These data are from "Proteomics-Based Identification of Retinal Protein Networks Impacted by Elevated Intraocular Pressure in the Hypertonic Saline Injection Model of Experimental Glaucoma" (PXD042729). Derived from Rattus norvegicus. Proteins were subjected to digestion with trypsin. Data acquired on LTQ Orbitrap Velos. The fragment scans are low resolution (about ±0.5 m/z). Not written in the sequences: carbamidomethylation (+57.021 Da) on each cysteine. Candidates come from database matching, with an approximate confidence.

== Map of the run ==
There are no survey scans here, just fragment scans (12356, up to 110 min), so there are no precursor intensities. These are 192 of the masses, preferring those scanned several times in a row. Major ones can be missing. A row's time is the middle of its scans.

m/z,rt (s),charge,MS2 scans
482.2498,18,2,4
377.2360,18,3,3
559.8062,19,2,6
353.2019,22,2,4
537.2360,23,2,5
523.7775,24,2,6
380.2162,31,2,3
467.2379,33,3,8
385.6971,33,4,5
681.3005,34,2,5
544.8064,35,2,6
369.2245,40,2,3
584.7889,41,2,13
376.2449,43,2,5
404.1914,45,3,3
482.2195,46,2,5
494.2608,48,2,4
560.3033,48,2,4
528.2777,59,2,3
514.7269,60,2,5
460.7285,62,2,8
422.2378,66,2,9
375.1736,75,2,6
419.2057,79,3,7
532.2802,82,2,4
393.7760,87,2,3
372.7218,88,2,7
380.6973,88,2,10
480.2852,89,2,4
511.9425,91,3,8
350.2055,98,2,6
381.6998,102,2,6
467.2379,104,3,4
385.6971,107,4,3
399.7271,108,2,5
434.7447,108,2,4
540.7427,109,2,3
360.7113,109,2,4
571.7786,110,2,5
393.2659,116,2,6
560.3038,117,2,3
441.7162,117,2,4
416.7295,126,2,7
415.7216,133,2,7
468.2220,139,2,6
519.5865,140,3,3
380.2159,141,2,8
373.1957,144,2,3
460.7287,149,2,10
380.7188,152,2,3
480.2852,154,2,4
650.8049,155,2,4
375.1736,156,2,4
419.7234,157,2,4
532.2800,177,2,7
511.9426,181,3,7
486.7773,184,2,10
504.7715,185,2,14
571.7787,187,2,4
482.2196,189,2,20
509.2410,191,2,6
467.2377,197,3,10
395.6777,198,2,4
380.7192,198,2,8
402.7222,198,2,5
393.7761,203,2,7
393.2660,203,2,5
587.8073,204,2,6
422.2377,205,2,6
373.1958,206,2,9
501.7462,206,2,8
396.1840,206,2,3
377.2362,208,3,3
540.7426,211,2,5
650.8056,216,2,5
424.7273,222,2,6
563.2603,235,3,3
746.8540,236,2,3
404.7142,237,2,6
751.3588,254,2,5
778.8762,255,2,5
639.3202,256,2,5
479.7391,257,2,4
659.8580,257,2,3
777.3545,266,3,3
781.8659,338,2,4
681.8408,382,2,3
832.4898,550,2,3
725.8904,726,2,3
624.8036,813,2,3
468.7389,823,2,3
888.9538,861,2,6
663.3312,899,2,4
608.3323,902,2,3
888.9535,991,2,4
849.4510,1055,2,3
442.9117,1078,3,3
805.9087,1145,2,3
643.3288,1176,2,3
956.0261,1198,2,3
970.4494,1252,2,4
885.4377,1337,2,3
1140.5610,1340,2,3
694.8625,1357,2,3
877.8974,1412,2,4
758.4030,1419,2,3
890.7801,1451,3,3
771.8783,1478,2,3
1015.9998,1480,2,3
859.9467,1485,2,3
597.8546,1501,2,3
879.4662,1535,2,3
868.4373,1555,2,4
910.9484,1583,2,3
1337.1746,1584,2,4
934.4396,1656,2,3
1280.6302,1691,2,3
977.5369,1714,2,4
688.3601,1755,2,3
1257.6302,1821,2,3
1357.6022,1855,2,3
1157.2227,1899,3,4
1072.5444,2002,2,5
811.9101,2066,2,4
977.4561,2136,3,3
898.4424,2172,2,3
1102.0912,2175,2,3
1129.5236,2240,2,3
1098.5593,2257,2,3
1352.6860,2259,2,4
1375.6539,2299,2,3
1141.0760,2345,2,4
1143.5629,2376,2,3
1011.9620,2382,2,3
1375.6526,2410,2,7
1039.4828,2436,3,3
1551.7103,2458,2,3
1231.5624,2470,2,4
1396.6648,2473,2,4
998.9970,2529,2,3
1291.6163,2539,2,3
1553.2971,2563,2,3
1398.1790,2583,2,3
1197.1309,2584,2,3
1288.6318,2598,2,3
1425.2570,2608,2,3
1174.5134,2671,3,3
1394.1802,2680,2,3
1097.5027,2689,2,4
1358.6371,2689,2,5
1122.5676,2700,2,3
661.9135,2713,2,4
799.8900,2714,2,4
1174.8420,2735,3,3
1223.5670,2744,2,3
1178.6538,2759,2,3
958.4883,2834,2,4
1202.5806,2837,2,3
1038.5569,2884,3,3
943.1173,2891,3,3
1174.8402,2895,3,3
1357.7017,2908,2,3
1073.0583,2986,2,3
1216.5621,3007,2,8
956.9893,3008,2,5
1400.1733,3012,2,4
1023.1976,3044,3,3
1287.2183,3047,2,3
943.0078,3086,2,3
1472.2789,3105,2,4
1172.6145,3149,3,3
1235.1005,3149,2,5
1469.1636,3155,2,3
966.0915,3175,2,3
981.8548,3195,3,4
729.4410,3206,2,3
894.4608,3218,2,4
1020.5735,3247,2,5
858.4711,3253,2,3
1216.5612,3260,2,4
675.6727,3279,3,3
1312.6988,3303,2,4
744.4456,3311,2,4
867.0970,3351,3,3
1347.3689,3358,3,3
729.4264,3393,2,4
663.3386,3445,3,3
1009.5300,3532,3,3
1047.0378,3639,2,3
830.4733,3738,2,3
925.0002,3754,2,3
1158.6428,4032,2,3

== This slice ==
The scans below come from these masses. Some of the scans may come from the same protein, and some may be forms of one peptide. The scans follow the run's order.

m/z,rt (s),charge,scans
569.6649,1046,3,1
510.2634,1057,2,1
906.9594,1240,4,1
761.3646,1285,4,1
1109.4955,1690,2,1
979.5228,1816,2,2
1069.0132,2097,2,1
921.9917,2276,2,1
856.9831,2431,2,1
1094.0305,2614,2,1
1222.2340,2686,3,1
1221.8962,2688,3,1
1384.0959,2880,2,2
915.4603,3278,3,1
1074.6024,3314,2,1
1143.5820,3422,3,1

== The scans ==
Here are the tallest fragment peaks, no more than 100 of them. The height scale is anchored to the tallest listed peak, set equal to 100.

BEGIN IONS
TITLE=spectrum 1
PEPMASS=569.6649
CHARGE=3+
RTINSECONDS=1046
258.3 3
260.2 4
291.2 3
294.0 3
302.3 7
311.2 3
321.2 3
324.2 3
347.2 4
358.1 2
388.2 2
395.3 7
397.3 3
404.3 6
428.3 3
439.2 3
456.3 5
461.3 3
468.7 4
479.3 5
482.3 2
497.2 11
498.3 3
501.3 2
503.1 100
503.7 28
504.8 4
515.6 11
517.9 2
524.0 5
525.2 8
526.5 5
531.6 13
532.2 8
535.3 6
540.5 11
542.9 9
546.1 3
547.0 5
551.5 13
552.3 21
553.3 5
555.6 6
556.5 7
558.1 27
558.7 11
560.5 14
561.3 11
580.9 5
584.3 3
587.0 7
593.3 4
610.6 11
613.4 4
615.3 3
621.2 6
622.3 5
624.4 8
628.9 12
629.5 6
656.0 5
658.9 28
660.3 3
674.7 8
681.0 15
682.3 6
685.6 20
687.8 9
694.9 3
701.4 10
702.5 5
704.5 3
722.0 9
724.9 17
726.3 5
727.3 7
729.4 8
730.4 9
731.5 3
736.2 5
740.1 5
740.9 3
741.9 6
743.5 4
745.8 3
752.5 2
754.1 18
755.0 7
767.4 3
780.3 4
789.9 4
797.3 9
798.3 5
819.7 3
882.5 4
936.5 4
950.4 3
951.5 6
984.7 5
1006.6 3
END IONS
Candidate: LSHLKPNSEGLAIVTK 99%
Protein: Ro60, Y RNA binding protein (Ro60, A0ABK0LK12)
Marked peaks: 503.1 y(14) 3+ | 503.7 b(9) 2+ | 685.6 y(13) 2+ | 754.1 y(14) 2+ | 681.0 b(13) 2+ | 628.9 y(12) 2+ | 701.4 y(7) | 730.4 b(14) 2+ | 797.3 y(15) 2+ | 532.2 b(10) 2+ or y(15) 3+ | 702.5 y(7) 13C | 347.2 y(3) | 1006.6 b(9)

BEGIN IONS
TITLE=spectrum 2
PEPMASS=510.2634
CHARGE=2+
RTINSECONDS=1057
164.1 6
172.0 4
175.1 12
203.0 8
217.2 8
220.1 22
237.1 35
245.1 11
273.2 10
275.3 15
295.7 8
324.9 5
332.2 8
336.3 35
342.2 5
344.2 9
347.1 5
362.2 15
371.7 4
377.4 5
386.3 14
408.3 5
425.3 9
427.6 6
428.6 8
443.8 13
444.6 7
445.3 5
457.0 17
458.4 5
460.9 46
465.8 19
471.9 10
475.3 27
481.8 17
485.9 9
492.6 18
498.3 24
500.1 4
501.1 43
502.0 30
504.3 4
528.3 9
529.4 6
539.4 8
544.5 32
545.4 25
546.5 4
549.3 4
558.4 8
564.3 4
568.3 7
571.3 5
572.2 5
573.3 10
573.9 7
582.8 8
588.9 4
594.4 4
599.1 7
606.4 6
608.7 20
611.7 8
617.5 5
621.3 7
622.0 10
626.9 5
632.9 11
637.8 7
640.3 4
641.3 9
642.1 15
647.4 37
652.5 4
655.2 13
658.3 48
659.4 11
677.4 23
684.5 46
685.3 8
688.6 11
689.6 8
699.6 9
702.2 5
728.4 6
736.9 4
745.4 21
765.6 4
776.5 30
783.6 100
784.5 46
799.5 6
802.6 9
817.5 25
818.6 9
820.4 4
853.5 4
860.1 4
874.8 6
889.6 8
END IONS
Candidate: AMENVLSGKA 99%
Protein: NADH dehydrogenase [ubiquinone] 1 alpha subcomplex subunit 2 (Ndufa2, D3ZS58)
Marked peaks: 658.3 b(6) | 501.1 p-H2O 2+ | 475.3 y(5) | 817.5 y(8) | 745.4 b(7) | 362.2 y(4) | 275.3 y(3) | 175.1 a(2) | 659.4 b(6) 13C | 528.3 b(5)-NH3 | 641.3 b(6)-NH3 | 818.6 y(8) 13C | 344.2 y(4)-H2O | 203.0 b(2) | 332.2 b(3) | 728.4 b(7)-NH3 | 799.5 y(8)-H2O | 458.4 y(5)-NH3 | 640.3 b(6)-H2O

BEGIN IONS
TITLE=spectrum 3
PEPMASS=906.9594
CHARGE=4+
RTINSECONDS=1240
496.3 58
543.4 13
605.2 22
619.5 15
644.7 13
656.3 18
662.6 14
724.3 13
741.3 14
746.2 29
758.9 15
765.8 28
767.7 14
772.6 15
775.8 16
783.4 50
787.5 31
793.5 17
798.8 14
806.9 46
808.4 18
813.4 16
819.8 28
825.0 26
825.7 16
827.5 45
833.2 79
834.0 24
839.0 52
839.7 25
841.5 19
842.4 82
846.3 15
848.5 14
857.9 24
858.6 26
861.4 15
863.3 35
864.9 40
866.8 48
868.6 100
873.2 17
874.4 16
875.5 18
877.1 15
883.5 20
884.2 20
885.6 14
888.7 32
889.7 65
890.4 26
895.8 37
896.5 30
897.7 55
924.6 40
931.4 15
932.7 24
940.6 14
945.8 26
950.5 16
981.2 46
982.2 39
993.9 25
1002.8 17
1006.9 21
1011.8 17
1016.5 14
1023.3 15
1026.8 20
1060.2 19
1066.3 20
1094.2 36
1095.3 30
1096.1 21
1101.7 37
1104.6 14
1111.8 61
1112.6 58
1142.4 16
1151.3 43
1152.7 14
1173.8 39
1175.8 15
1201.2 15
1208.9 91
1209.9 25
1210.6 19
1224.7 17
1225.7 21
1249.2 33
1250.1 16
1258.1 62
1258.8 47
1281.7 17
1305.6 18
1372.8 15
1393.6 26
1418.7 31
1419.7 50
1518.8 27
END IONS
Candidate: SGRLETQEPLPAGSSEHLANINNPTAVADNKHTR 99%
Protein: P-type phospholipid transporter (Abca4, A6HVF7)
Marked peaks: 1208.9 b(23) 2+ or b(11) | 1258.1 y(24) 2+ | 1111.8 b(10) | 981.2 b(19) 2+ | 1173.8 y(22) 2+ | 1101.7 y(20) 2+ | 945.8 b(18) 2+ | 993.9 y(18) 2+ | 883.5 b(8)-H2O | 841.5 y(7) | 1011.8 y(9) | 772.6 b(7) | 940.6 y(8) | 543.4 b(5)

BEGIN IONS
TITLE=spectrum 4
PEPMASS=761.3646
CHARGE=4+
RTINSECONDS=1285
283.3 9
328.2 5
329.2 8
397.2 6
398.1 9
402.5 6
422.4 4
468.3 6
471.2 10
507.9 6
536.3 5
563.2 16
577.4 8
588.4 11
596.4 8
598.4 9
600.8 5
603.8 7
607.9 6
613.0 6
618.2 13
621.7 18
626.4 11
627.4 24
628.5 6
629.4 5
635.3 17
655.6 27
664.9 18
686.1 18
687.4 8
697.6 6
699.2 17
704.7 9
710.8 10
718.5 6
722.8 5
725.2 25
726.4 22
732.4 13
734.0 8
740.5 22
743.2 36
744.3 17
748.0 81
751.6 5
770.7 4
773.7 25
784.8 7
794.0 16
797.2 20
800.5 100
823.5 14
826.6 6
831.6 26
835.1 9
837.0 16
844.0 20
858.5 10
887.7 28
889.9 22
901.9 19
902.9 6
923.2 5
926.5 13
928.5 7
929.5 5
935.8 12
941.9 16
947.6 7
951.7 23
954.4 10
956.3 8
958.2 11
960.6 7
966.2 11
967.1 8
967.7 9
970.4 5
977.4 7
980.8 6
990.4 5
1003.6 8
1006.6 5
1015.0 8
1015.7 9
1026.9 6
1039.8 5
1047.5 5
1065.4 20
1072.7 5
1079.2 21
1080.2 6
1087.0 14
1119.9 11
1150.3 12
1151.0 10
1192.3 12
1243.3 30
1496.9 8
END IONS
Candidate: KAEGAALSNATGAVESTSQAGDRGSVSSYDR 99%
Protein: Protein kinase C and casein kinase substrate in neurons protein 1 (Pacsin1, Q9Z0W5)
Marked peaks: 800.5 b(26)-H2O 3+ or b(26)-NH3 3+ | 743.2 y(14) 2+ | 1243.3 b(27)-H2O 2+ | 887.7 b(19) 2+ | 725.2 b(23) 3+ | 627.4 y(5) | 951.7 b(21) 2+ | 1065.4 y(21) 2+ | 686.1 b(15) 2+ | 635.3 y(12) 2+ | 837.0 y(16) 2+ | 1087.0 b(23) 2+ | 823.5 b(18) 2+ | 710.8 y(21) 3+ | 1015.0 y(20) 2+ | 329.2 b(3) | 628.5 y(5) 13C | 507.9 b(11) 2+ | 536.3 b(12) 2+ | 923.2 b(20) 2+

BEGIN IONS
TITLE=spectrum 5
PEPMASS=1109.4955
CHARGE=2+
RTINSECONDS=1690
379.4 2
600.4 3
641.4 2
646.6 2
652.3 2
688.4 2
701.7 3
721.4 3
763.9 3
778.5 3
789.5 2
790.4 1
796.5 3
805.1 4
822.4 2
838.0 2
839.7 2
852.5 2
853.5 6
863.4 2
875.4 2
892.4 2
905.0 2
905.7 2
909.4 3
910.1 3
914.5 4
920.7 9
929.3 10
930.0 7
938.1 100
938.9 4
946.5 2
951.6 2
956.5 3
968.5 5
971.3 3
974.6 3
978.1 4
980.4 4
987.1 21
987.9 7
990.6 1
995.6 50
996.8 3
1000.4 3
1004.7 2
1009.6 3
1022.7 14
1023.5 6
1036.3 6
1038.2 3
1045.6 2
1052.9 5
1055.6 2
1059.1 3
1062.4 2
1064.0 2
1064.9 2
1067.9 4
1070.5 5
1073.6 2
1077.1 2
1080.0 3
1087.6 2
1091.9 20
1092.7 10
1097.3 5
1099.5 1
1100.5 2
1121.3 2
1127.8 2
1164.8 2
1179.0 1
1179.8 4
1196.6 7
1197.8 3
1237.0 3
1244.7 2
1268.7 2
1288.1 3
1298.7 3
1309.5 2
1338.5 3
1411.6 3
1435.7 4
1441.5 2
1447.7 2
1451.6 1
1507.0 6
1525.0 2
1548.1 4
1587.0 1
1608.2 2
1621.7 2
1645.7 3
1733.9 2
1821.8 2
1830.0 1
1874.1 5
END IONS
Candidate: IDDGHRLCNDLMSCVQER 99%
Protein: Protein kinase C and casein kinase substrate in neurons protein 1 (Pacsin1, Q9Z0W5)
Marked peaks: 938.1 y(15) 2+ | 995.6 y(16) 2+ | 1022.7 y(8) or b(17) 2+ | 929.3 y(15)-H2O 2+ or y(15)-NH3 2+ | 1196.6 b(10) | 1052.9 y(17) 2+ | 909.4 y(7) | 1197.8 b(10) 13C | 1411.6 y(11) | 778.5 y(6) | 1100.5 p-H2O 2+

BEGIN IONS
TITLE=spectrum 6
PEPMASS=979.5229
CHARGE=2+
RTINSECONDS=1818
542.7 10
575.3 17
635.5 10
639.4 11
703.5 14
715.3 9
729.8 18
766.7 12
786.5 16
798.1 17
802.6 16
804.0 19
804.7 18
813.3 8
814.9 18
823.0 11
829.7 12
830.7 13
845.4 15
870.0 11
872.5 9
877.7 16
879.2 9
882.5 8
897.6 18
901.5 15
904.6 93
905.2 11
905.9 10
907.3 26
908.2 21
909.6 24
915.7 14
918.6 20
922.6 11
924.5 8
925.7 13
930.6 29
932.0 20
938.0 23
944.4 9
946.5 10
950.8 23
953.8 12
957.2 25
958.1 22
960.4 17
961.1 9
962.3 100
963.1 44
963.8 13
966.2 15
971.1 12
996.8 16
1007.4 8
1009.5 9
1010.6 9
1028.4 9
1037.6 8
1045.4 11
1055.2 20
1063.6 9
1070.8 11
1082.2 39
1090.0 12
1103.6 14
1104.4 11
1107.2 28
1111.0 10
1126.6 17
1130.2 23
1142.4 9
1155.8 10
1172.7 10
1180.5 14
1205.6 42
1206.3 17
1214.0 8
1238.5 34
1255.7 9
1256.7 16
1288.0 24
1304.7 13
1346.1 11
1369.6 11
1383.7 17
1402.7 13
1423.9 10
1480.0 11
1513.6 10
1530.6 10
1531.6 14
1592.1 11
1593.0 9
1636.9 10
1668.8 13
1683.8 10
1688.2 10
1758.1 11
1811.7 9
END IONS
Candidate: NSLLNEDLEKVKNWQK 99%
Protein: Protein kinase C and casein kinase substrate in neurons protein 1 (Pacsin1, Q9Z0W5)
Marked peaks: 1238.5 b(11)-NH3 | 930.6 y(7) | 1383.7 b(12) | 575.3 y(4) | 802.6 y(6) | 786.5 b(7) | 703.5 y(5) | 922.6 y(15) 2+ | 1530.6 y(12) | 1683.8 b(14) | 1172.7 y(9) | 1028.4 b(9) | 1255.7 b(11) | 879.2 y(14) 2+ | 882.5 b(8)-NH3

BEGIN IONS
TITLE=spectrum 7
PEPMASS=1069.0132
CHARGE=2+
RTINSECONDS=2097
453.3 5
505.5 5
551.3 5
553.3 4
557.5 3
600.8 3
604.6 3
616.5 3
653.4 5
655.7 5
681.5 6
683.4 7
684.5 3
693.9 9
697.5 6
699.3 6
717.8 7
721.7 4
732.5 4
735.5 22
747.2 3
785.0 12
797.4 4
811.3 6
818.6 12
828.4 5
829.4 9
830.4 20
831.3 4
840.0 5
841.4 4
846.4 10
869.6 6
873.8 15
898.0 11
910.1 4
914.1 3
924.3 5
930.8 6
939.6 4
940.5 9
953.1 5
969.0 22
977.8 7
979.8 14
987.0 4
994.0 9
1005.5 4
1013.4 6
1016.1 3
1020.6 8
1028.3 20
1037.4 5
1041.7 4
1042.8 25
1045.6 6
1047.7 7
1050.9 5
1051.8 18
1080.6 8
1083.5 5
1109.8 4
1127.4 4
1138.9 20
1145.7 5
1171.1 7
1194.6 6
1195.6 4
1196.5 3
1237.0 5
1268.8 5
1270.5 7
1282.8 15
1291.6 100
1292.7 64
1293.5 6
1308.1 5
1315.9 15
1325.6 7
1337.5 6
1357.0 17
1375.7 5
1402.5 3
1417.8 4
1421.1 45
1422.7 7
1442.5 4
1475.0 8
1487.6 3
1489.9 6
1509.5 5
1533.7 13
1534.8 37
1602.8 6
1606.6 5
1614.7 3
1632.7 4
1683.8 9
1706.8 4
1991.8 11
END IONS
Candidate: MTANSVLEPGSSEVSLVCEK 99%
Protein: Ro60, Y RNA binding protein (Ro60, A0ABK0LK12)
Marked peaks: 1291.6 y(12) | 1292.7 y(12) 13C | 1421.1 y(13) | 735.5 y(6) | 1533.7 y(14) | 818.6 a(8) | 846.4 b(8) | 829.4 b(8)-NH3 | 1683.8 b(17)-H2O | 1194.6 y(11) | 1602.8 b(16) | 699.3 b(7)-H2O | 828.4 b(8)-H2O | 953.1 y(18) 2+ | 1195.6 y(11) 13C | 1632.7 y(15)

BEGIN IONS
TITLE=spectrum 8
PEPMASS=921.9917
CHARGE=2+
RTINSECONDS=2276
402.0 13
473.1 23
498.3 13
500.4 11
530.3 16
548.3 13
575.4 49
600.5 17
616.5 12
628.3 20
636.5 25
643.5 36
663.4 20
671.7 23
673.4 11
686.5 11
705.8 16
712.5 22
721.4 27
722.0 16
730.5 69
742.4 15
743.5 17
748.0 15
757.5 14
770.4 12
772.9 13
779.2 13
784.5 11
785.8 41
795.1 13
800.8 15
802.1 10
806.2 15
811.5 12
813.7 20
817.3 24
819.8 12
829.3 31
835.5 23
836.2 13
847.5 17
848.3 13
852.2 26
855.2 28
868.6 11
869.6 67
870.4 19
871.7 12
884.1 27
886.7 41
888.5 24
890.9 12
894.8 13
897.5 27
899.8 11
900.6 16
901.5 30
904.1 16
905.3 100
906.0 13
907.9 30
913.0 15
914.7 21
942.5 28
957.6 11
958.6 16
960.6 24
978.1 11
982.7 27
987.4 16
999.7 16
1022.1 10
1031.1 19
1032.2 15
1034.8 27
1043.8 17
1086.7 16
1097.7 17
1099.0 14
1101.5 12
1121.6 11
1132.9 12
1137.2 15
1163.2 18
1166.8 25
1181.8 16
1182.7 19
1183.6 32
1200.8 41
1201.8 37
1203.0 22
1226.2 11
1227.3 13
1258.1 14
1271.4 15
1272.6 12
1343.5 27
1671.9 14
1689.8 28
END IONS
Candidate: [Acetyl]-MNNAGLNSEKVAALIQK 99%
Protein: Bleomycin hydrolase (Blmh, P70645)
Marked peaks: 1200.8 y(11) | 1201.8 y(11) 13C | 643.5 y(6) or b(6) | 1183.6 b(11)-NH3 or y(11)-NH3 | 473.1 b(4) | 999.7 y(9) | 530.3 b(5) | 1086.7 y(10) | 913.0 p-H2O 2+ | 757.5 b(7) | 1101.5 b(10)

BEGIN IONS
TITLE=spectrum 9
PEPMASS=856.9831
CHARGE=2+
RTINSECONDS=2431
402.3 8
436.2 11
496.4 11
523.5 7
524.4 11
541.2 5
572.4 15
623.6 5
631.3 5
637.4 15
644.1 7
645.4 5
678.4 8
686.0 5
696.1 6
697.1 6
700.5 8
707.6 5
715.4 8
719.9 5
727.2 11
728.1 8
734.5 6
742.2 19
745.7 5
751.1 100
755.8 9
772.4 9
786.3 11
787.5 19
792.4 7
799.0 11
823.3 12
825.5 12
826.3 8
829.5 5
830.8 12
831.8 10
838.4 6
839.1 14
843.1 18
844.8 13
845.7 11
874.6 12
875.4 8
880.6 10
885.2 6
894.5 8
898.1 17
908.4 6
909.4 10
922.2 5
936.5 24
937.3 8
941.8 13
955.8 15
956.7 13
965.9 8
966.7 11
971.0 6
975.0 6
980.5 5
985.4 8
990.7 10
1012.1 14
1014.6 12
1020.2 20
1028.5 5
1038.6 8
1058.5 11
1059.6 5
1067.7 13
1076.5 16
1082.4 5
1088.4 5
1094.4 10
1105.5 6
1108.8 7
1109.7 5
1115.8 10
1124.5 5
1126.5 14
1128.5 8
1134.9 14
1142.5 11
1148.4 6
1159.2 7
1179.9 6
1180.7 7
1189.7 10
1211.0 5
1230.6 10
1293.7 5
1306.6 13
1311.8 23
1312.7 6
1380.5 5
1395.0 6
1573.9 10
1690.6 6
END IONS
Candidate: VLPTLLDSSSQGINLR 99%
Protein: P-type phospholipid transporter (Abca4, A6HVF7)
Marked peaks: 751.1 y(14) 2+ | 1311.8 b(13) | 787.5 y(7) | 1076.5 y(10) | 572.4 y(5) | 637.4 b(6) | 874.6 y(8) | 496.4 a(5) | 1058.5 y(10)-H2O | 524.4 b(5) | 1189.7 y(11) | 402.3 y(3) | 700.5 y(6) | 875.4 y(8) 13C | 1180.7 b(12)-H2O | 734.5 b(7)-H2O | 1312.7 b(13) 13C | 908.4 b(9)-H2O | 1293.7 b(13)-H2O | 1124.5 b(11)-NH3

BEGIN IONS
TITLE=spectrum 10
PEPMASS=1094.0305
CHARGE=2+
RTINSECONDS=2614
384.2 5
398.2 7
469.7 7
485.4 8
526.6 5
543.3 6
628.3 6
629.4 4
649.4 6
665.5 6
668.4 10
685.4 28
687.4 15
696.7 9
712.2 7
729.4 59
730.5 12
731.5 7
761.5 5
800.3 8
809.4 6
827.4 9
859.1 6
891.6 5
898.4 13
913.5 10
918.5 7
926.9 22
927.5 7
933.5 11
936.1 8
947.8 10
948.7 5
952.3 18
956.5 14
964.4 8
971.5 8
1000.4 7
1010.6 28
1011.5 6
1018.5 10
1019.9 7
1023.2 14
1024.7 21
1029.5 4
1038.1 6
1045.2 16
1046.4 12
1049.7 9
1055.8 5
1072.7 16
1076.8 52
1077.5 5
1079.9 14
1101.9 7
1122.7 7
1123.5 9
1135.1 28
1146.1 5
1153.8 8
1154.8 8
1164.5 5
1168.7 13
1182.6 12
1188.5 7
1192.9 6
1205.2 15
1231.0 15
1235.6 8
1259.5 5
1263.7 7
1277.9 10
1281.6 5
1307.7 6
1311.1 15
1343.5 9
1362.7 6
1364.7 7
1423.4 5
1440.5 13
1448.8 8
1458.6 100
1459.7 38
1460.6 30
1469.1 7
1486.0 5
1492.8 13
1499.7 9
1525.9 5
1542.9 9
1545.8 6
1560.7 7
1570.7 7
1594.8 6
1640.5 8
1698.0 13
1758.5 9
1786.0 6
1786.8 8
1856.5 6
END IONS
Candidate: LYRDFQELFMDTPEVQR 99%
Protein: P-type phospholipid transporter (Abca4, A6HVF7)
Marked peaks: 1458.6 b(11) | 729.4 y(6) | 1459.7 b(11) 13C | 952.3 b(7) | 1492.8 y(12) | 1440.5 b(11)-H2O | 730.5 y(6) 13C | 1343.5 b(10) | 827.4 y(7)-NH3 | 1235.6 y(10) | 1364.7 y(11) | 712.2 y(6)-NH3 | 628.3 y(5) | 1786.0 b(14) | 384.2 y(3)-H2O

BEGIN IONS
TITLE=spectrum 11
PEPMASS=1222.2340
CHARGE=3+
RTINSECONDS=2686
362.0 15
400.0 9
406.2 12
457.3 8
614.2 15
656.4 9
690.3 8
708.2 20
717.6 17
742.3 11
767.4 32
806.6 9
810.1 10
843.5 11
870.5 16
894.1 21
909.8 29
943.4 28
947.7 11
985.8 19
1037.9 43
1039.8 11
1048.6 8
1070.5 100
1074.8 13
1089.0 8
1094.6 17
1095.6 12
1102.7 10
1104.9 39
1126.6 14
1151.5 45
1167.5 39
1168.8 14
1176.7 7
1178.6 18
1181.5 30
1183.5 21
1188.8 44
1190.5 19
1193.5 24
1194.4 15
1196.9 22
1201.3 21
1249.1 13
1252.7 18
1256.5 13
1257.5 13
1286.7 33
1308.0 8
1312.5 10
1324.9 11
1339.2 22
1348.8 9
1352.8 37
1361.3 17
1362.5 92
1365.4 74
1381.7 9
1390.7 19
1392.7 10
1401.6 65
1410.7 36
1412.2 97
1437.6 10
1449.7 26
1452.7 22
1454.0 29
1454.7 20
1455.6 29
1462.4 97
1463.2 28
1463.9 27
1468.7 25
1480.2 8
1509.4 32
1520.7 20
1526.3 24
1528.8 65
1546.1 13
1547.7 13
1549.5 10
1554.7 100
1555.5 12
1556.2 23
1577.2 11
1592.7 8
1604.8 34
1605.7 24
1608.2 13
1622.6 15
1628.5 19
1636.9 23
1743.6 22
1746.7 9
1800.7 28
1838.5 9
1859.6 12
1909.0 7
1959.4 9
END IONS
Candidate: VLEDVGKTTPQYMEGMEQ[Deamidated]VFEQCQQFEEKR 55%; alternatively VLEDVGKTTPQYMEGMEQVFEQCQQFEEKR selected as M+1 15%; alternatively none of these 30%
A deamidated peptide is hard to tell from a heavier isotope of the unmodified one.
Protein: Protein kinase C and casein kinase substrate in neurons protein 1 (Pacsin1, Q9Z0W5), if the peptide is right
Marked peaks, assuming the first: 1070.5 y(26) 3+ | 1462.4 y(23) 2+ or b(13) | 1412.2 y(22) 2+ | 1528.8 y(11) | 1151.5 y(28) 3+ or b(11)-NH3 | 1037.9 y(16) 2+ | 1167.5 y(18) 2+ | 1352.8 y(21)-H2O 2+ | 1604.8 y(26) 2+ | 943.4 b(9) | 708.2 y(5) | 1252.7 y(9) | 1168.8 b(11) | 1249.1 y(19) 2+ | 1608.2 b(27)-H2O 2+ | 1381.7 y(10) | 457.3 b(4) | 690.3 y(5)-H2O | 1909.0 b(17)

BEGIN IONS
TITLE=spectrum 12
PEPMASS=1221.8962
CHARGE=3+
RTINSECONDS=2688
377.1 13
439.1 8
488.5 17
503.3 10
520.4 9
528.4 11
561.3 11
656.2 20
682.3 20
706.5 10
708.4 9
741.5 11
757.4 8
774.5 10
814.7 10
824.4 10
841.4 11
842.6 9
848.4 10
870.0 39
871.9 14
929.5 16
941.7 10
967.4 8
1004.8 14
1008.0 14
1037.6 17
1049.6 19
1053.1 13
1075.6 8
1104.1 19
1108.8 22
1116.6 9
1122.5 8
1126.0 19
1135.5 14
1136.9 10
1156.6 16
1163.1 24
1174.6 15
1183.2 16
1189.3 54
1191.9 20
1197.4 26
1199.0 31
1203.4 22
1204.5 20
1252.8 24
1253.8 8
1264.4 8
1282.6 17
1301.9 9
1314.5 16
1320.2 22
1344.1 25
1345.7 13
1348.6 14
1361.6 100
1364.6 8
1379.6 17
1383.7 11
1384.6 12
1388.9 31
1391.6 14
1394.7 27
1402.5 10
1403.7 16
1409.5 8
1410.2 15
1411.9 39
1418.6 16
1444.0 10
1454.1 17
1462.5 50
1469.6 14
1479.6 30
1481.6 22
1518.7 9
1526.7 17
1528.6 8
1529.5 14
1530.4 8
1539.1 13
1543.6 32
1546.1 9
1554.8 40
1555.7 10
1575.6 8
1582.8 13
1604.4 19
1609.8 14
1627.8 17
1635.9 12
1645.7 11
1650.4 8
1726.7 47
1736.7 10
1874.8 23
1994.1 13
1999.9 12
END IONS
Candidate: VLEDVGKTTPQYMEGMEQVFEQCQQFEEKR 90%
Protein: Protein kinase C and casein kinase substrate in neurons protein 1 (Pacsin1, Q9Z0W5)
Marked peaks: 1189.3 y(29) 3+ | 1462.5 y(23) 2+ or b(13) | 1726.7 y(28) 2+ | 1554.8 y(25) 2+ | 1411.9 y(22) 2+ | 1543.6 b(26)-H2O 2+ or b(26)-NH3 2+ | 1604.4 y(26) 2+ | 1627.8 y(12) | 1609.8 y(12)-H2O | 741.5 b(7) | 561.3 y(4) | 941.7 y(22) 3+ | 824.4 b(8)-H2O | 708.4 y(5) | 1528.6 y(11) | 1364.6 y(10)-NH3

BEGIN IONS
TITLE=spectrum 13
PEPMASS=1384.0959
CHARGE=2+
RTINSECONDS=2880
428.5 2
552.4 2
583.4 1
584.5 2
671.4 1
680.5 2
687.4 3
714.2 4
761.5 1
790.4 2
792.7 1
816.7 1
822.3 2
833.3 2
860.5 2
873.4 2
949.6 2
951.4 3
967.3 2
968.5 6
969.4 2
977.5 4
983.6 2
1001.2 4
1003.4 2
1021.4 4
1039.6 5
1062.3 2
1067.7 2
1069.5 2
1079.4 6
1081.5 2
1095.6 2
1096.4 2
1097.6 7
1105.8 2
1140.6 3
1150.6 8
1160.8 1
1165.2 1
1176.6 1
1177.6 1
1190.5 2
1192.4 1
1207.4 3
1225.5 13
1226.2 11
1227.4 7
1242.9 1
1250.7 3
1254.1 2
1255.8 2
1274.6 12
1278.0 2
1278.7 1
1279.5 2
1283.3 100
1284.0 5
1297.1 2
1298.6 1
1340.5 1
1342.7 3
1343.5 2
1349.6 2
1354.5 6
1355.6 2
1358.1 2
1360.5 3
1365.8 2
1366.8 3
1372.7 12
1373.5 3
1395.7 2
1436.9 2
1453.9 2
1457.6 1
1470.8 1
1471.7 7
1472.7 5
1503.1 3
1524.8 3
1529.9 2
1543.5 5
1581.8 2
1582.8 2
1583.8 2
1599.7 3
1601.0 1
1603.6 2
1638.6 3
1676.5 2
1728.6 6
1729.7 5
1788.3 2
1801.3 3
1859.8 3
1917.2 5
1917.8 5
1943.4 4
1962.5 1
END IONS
Candidate: TTPQYMEGMEQVFEQCQQFEEK 99%
Protein: Protein kinase C and casein kinase substrate in neurons protein 1 (Pacsin1, Q9Z0W5)
Marked peaks: 1283.3 y(20) 2+ | 1225.5 y(9) | 1372.7 y(10) | 1150.6 b(10)-H2O | 1471.7 y(11) | 968.5 y(7) | 1354.5 y(10)-H2O | 1039.6 b(9) | 1472.7 y(11) 13C | 1021.4 b(9)-H2O | 951.4 y(7)-NH3 | 1524.8 b(13)-H2O | 1140.6 a(10) | 1599.7 y(12) | 1859.8 y(14) | 1373.5 y(10) 13C | 680.5 y(5) | 1096.4 y(8) | 552.4 y(4) | 969.4 y(7) 13C

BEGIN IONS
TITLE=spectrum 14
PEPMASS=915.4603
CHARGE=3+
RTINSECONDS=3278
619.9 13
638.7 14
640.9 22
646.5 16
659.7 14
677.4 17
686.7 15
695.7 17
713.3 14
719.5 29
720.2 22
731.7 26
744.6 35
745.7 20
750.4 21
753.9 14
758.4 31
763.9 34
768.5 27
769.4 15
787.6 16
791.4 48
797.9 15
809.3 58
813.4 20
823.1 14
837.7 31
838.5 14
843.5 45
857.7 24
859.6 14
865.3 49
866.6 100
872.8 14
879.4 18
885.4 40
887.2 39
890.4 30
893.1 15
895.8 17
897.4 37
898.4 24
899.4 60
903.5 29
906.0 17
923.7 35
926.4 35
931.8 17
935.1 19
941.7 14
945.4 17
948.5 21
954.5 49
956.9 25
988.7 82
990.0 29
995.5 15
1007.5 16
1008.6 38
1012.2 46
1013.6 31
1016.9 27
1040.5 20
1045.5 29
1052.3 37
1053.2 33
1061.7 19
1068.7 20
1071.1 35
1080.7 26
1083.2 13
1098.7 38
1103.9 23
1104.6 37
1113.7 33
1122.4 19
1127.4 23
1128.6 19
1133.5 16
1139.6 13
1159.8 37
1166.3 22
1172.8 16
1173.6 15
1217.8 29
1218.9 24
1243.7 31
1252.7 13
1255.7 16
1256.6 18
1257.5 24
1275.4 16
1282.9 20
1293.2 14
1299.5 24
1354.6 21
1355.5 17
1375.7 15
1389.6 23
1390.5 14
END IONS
Candidate: APTIEQMKDVYIVQDLMETDLYK selected as M+1 90%
Marked peaks: 866.6 b(15) 2+ | 988.7 b(17) 2+ | 899.4 y(7) or b(8) | 809.3 b(14) 2+ | 865.3 y(14) 2+ | 1113.7 b(10) | 1217.8 b(21) 2+ | 768.5 y(6) | 1299.5 b(22) 2+ | 1103.9 b(19) 2+ | 1127.4 y(9) | 1389.6 b(12) | 1354.6 y(11) | 1355.5 y(11) 13C | 695.7 b(12) 2+ | 1255.7 y(10) | 769.4 y(6) 13C | 1390.5 b(12) 13C

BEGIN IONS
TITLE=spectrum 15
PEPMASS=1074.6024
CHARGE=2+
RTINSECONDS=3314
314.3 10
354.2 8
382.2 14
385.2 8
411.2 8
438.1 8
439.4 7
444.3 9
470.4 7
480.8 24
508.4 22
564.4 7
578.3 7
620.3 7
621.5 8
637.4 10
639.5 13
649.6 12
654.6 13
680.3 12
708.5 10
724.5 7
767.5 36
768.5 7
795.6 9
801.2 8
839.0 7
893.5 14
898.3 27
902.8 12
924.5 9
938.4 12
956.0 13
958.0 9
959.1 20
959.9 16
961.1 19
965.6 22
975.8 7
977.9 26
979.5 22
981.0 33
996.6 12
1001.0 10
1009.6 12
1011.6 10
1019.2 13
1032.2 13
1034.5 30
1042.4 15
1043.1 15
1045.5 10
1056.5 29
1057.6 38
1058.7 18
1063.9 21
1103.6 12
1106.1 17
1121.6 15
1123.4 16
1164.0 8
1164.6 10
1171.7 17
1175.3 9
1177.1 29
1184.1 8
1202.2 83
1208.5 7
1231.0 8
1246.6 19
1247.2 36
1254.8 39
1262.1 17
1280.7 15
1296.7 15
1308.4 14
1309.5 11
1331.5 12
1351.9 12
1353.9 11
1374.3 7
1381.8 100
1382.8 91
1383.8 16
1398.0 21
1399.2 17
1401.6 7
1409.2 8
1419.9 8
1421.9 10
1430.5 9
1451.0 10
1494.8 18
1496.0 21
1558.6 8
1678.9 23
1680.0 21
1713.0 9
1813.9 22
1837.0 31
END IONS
Candidate: LQELGLLPLLTDEGSVRPTP 90%
Protein: Single-strand selective monofunctional uracil-DNA glycosylase (Smug1, Q811Q1)
Marked peaks: 1381.8 y(13) | 1382.8 y(13) 13C | 767.5 b(7) | 1678.9 b(16) | 1680.0 b(16) 13C | 1494.8 y(14) | 1171.7 y(11) | 654.6 b(6) | 314.3 y(3) | 637.4 b(6)-NH3 | 354.2 b(3)-NH3 | 768.5 b(7) 13C | 470.4 y(4)

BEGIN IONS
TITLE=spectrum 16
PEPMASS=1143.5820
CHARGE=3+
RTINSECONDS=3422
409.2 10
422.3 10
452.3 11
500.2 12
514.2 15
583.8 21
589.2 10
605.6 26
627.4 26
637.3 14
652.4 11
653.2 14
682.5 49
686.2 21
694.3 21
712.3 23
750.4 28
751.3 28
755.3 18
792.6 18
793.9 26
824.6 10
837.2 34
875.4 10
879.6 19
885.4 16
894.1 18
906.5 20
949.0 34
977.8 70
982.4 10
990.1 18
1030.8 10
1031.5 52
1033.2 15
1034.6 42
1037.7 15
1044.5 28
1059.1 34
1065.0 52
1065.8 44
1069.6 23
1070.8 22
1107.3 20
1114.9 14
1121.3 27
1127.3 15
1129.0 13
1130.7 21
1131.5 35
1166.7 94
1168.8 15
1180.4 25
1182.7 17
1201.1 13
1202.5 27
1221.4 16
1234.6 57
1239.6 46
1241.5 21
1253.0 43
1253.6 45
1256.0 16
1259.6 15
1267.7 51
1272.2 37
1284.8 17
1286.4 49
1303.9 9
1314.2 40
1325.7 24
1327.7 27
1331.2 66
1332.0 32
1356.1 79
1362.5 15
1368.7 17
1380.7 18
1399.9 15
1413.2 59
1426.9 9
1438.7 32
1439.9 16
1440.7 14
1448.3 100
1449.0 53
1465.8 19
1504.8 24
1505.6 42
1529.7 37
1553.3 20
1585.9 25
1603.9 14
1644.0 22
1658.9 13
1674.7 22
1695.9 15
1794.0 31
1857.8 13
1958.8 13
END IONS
Candidate: AFAMIAYKFEEDIINSMSNSPATSKPPVTLR 99%
Protein: Poly(rC) binding protein 3 (Pcbp3, A0A8I5Y0N5)
Marked peaks: 1448.3 y(26) 2+ | 1166.7 y(11) | 1331.2 y(24) 2+ | 1413.2 y(25) 2+ | 1065.0 y(20) 2+ | 1031.5 b(18) 2+ | 682.5 y(6) | 1253.6 y(12) | 1529.7 b(13) | 837.2 y(16) 2+ | 949.0 b(26) 3+ | 750.4 b(7)-H2O | 793.9 y(15) 2+ | 627.4 y(12) 2+ | 1585.9 y(15) | 1180.4 b(21) 2+ | 1504.8 y(27) 2+ | 1069.6 y(10) | 583.8 y(11) 2+ | 792.6 y(7)-H2O | 894.1 y(17) 2+ | 1129.0 y(21) 2+

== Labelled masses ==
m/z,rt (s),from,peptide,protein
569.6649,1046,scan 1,LSHLKPNSEGLAIVTK,Ro60
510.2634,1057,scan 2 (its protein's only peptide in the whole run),AMENVLSGKA,Ndufa2 (rests on one peptide)
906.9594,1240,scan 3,SGRLETQEPLPAGSSEHLANINNPTAVADNKHTR,Abca4
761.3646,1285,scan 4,KAEGAALSNATGAVESTSQAGDRGSVSSYDR,Pacsin1
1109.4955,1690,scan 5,IDDGHRLCNDLMSCVQER,Pacsin1
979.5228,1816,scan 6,NSLLNEDLEKVKNWQK,Pacsin1
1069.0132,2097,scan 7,MTANSVLEPGSSEVSLVCEK,Ro60
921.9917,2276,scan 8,[Acetyl]-MNNAGLNSEKVAALIQK,Blmh
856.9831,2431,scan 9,VLPTLLDSSSQGINLR,Abca4
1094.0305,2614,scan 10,LYRDFQELFMDTPEVQR,Abca4
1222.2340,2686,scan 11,VLEDVGKTTPQYMEGMEQ[Deamidated]VFEQCQQFEEKR (uncertain),"Pacsin1, if the peptide is right"
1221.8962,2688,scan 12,VLEDVGKTTPQYMEGMEQVFEQCQQFEEKR,Pacsin1
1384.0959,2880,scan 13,TTPQYMEGMEQVFEQCQQFEEK,Pacsin1
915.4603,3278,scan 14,APTIEQMKDVYIVQDLMETDLYK selected as M+1,-
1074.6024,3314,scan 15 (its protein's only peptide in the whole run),LQELGLLPLLTDEGSVRPTP,Smug1 (rests on one peptide)
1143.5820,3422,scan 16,AFAMIAYKFEEDIINSMSNSPATSKPPVTLR,Pcbp3

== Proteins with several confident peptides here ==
- Scans 1 and 7: 2 peptides of Ro60, Y RNA binding protein (Ro60, A0ABK0LK12). These scans cover residues 206-221 and 309-328 of its 559 residues.
- Scans 3, 9 and 10: 3 peptides of P-type phospholipid transporter (Abca4, A6HVF7). These scans cover residues 105-121, 256-271 and 2254-2287 of its 2290 residues.
- Scans 4, 5, 6, 12 and 13: 5 peptides of Protein kinase C and casein kinase substrate in neurons protein 1 (Pacsin1, Q9Z0W5). These scans cover residues 29-46, 100-115, 209-238 and 319-349 of its 441 residues. Scan 11 may belong here too.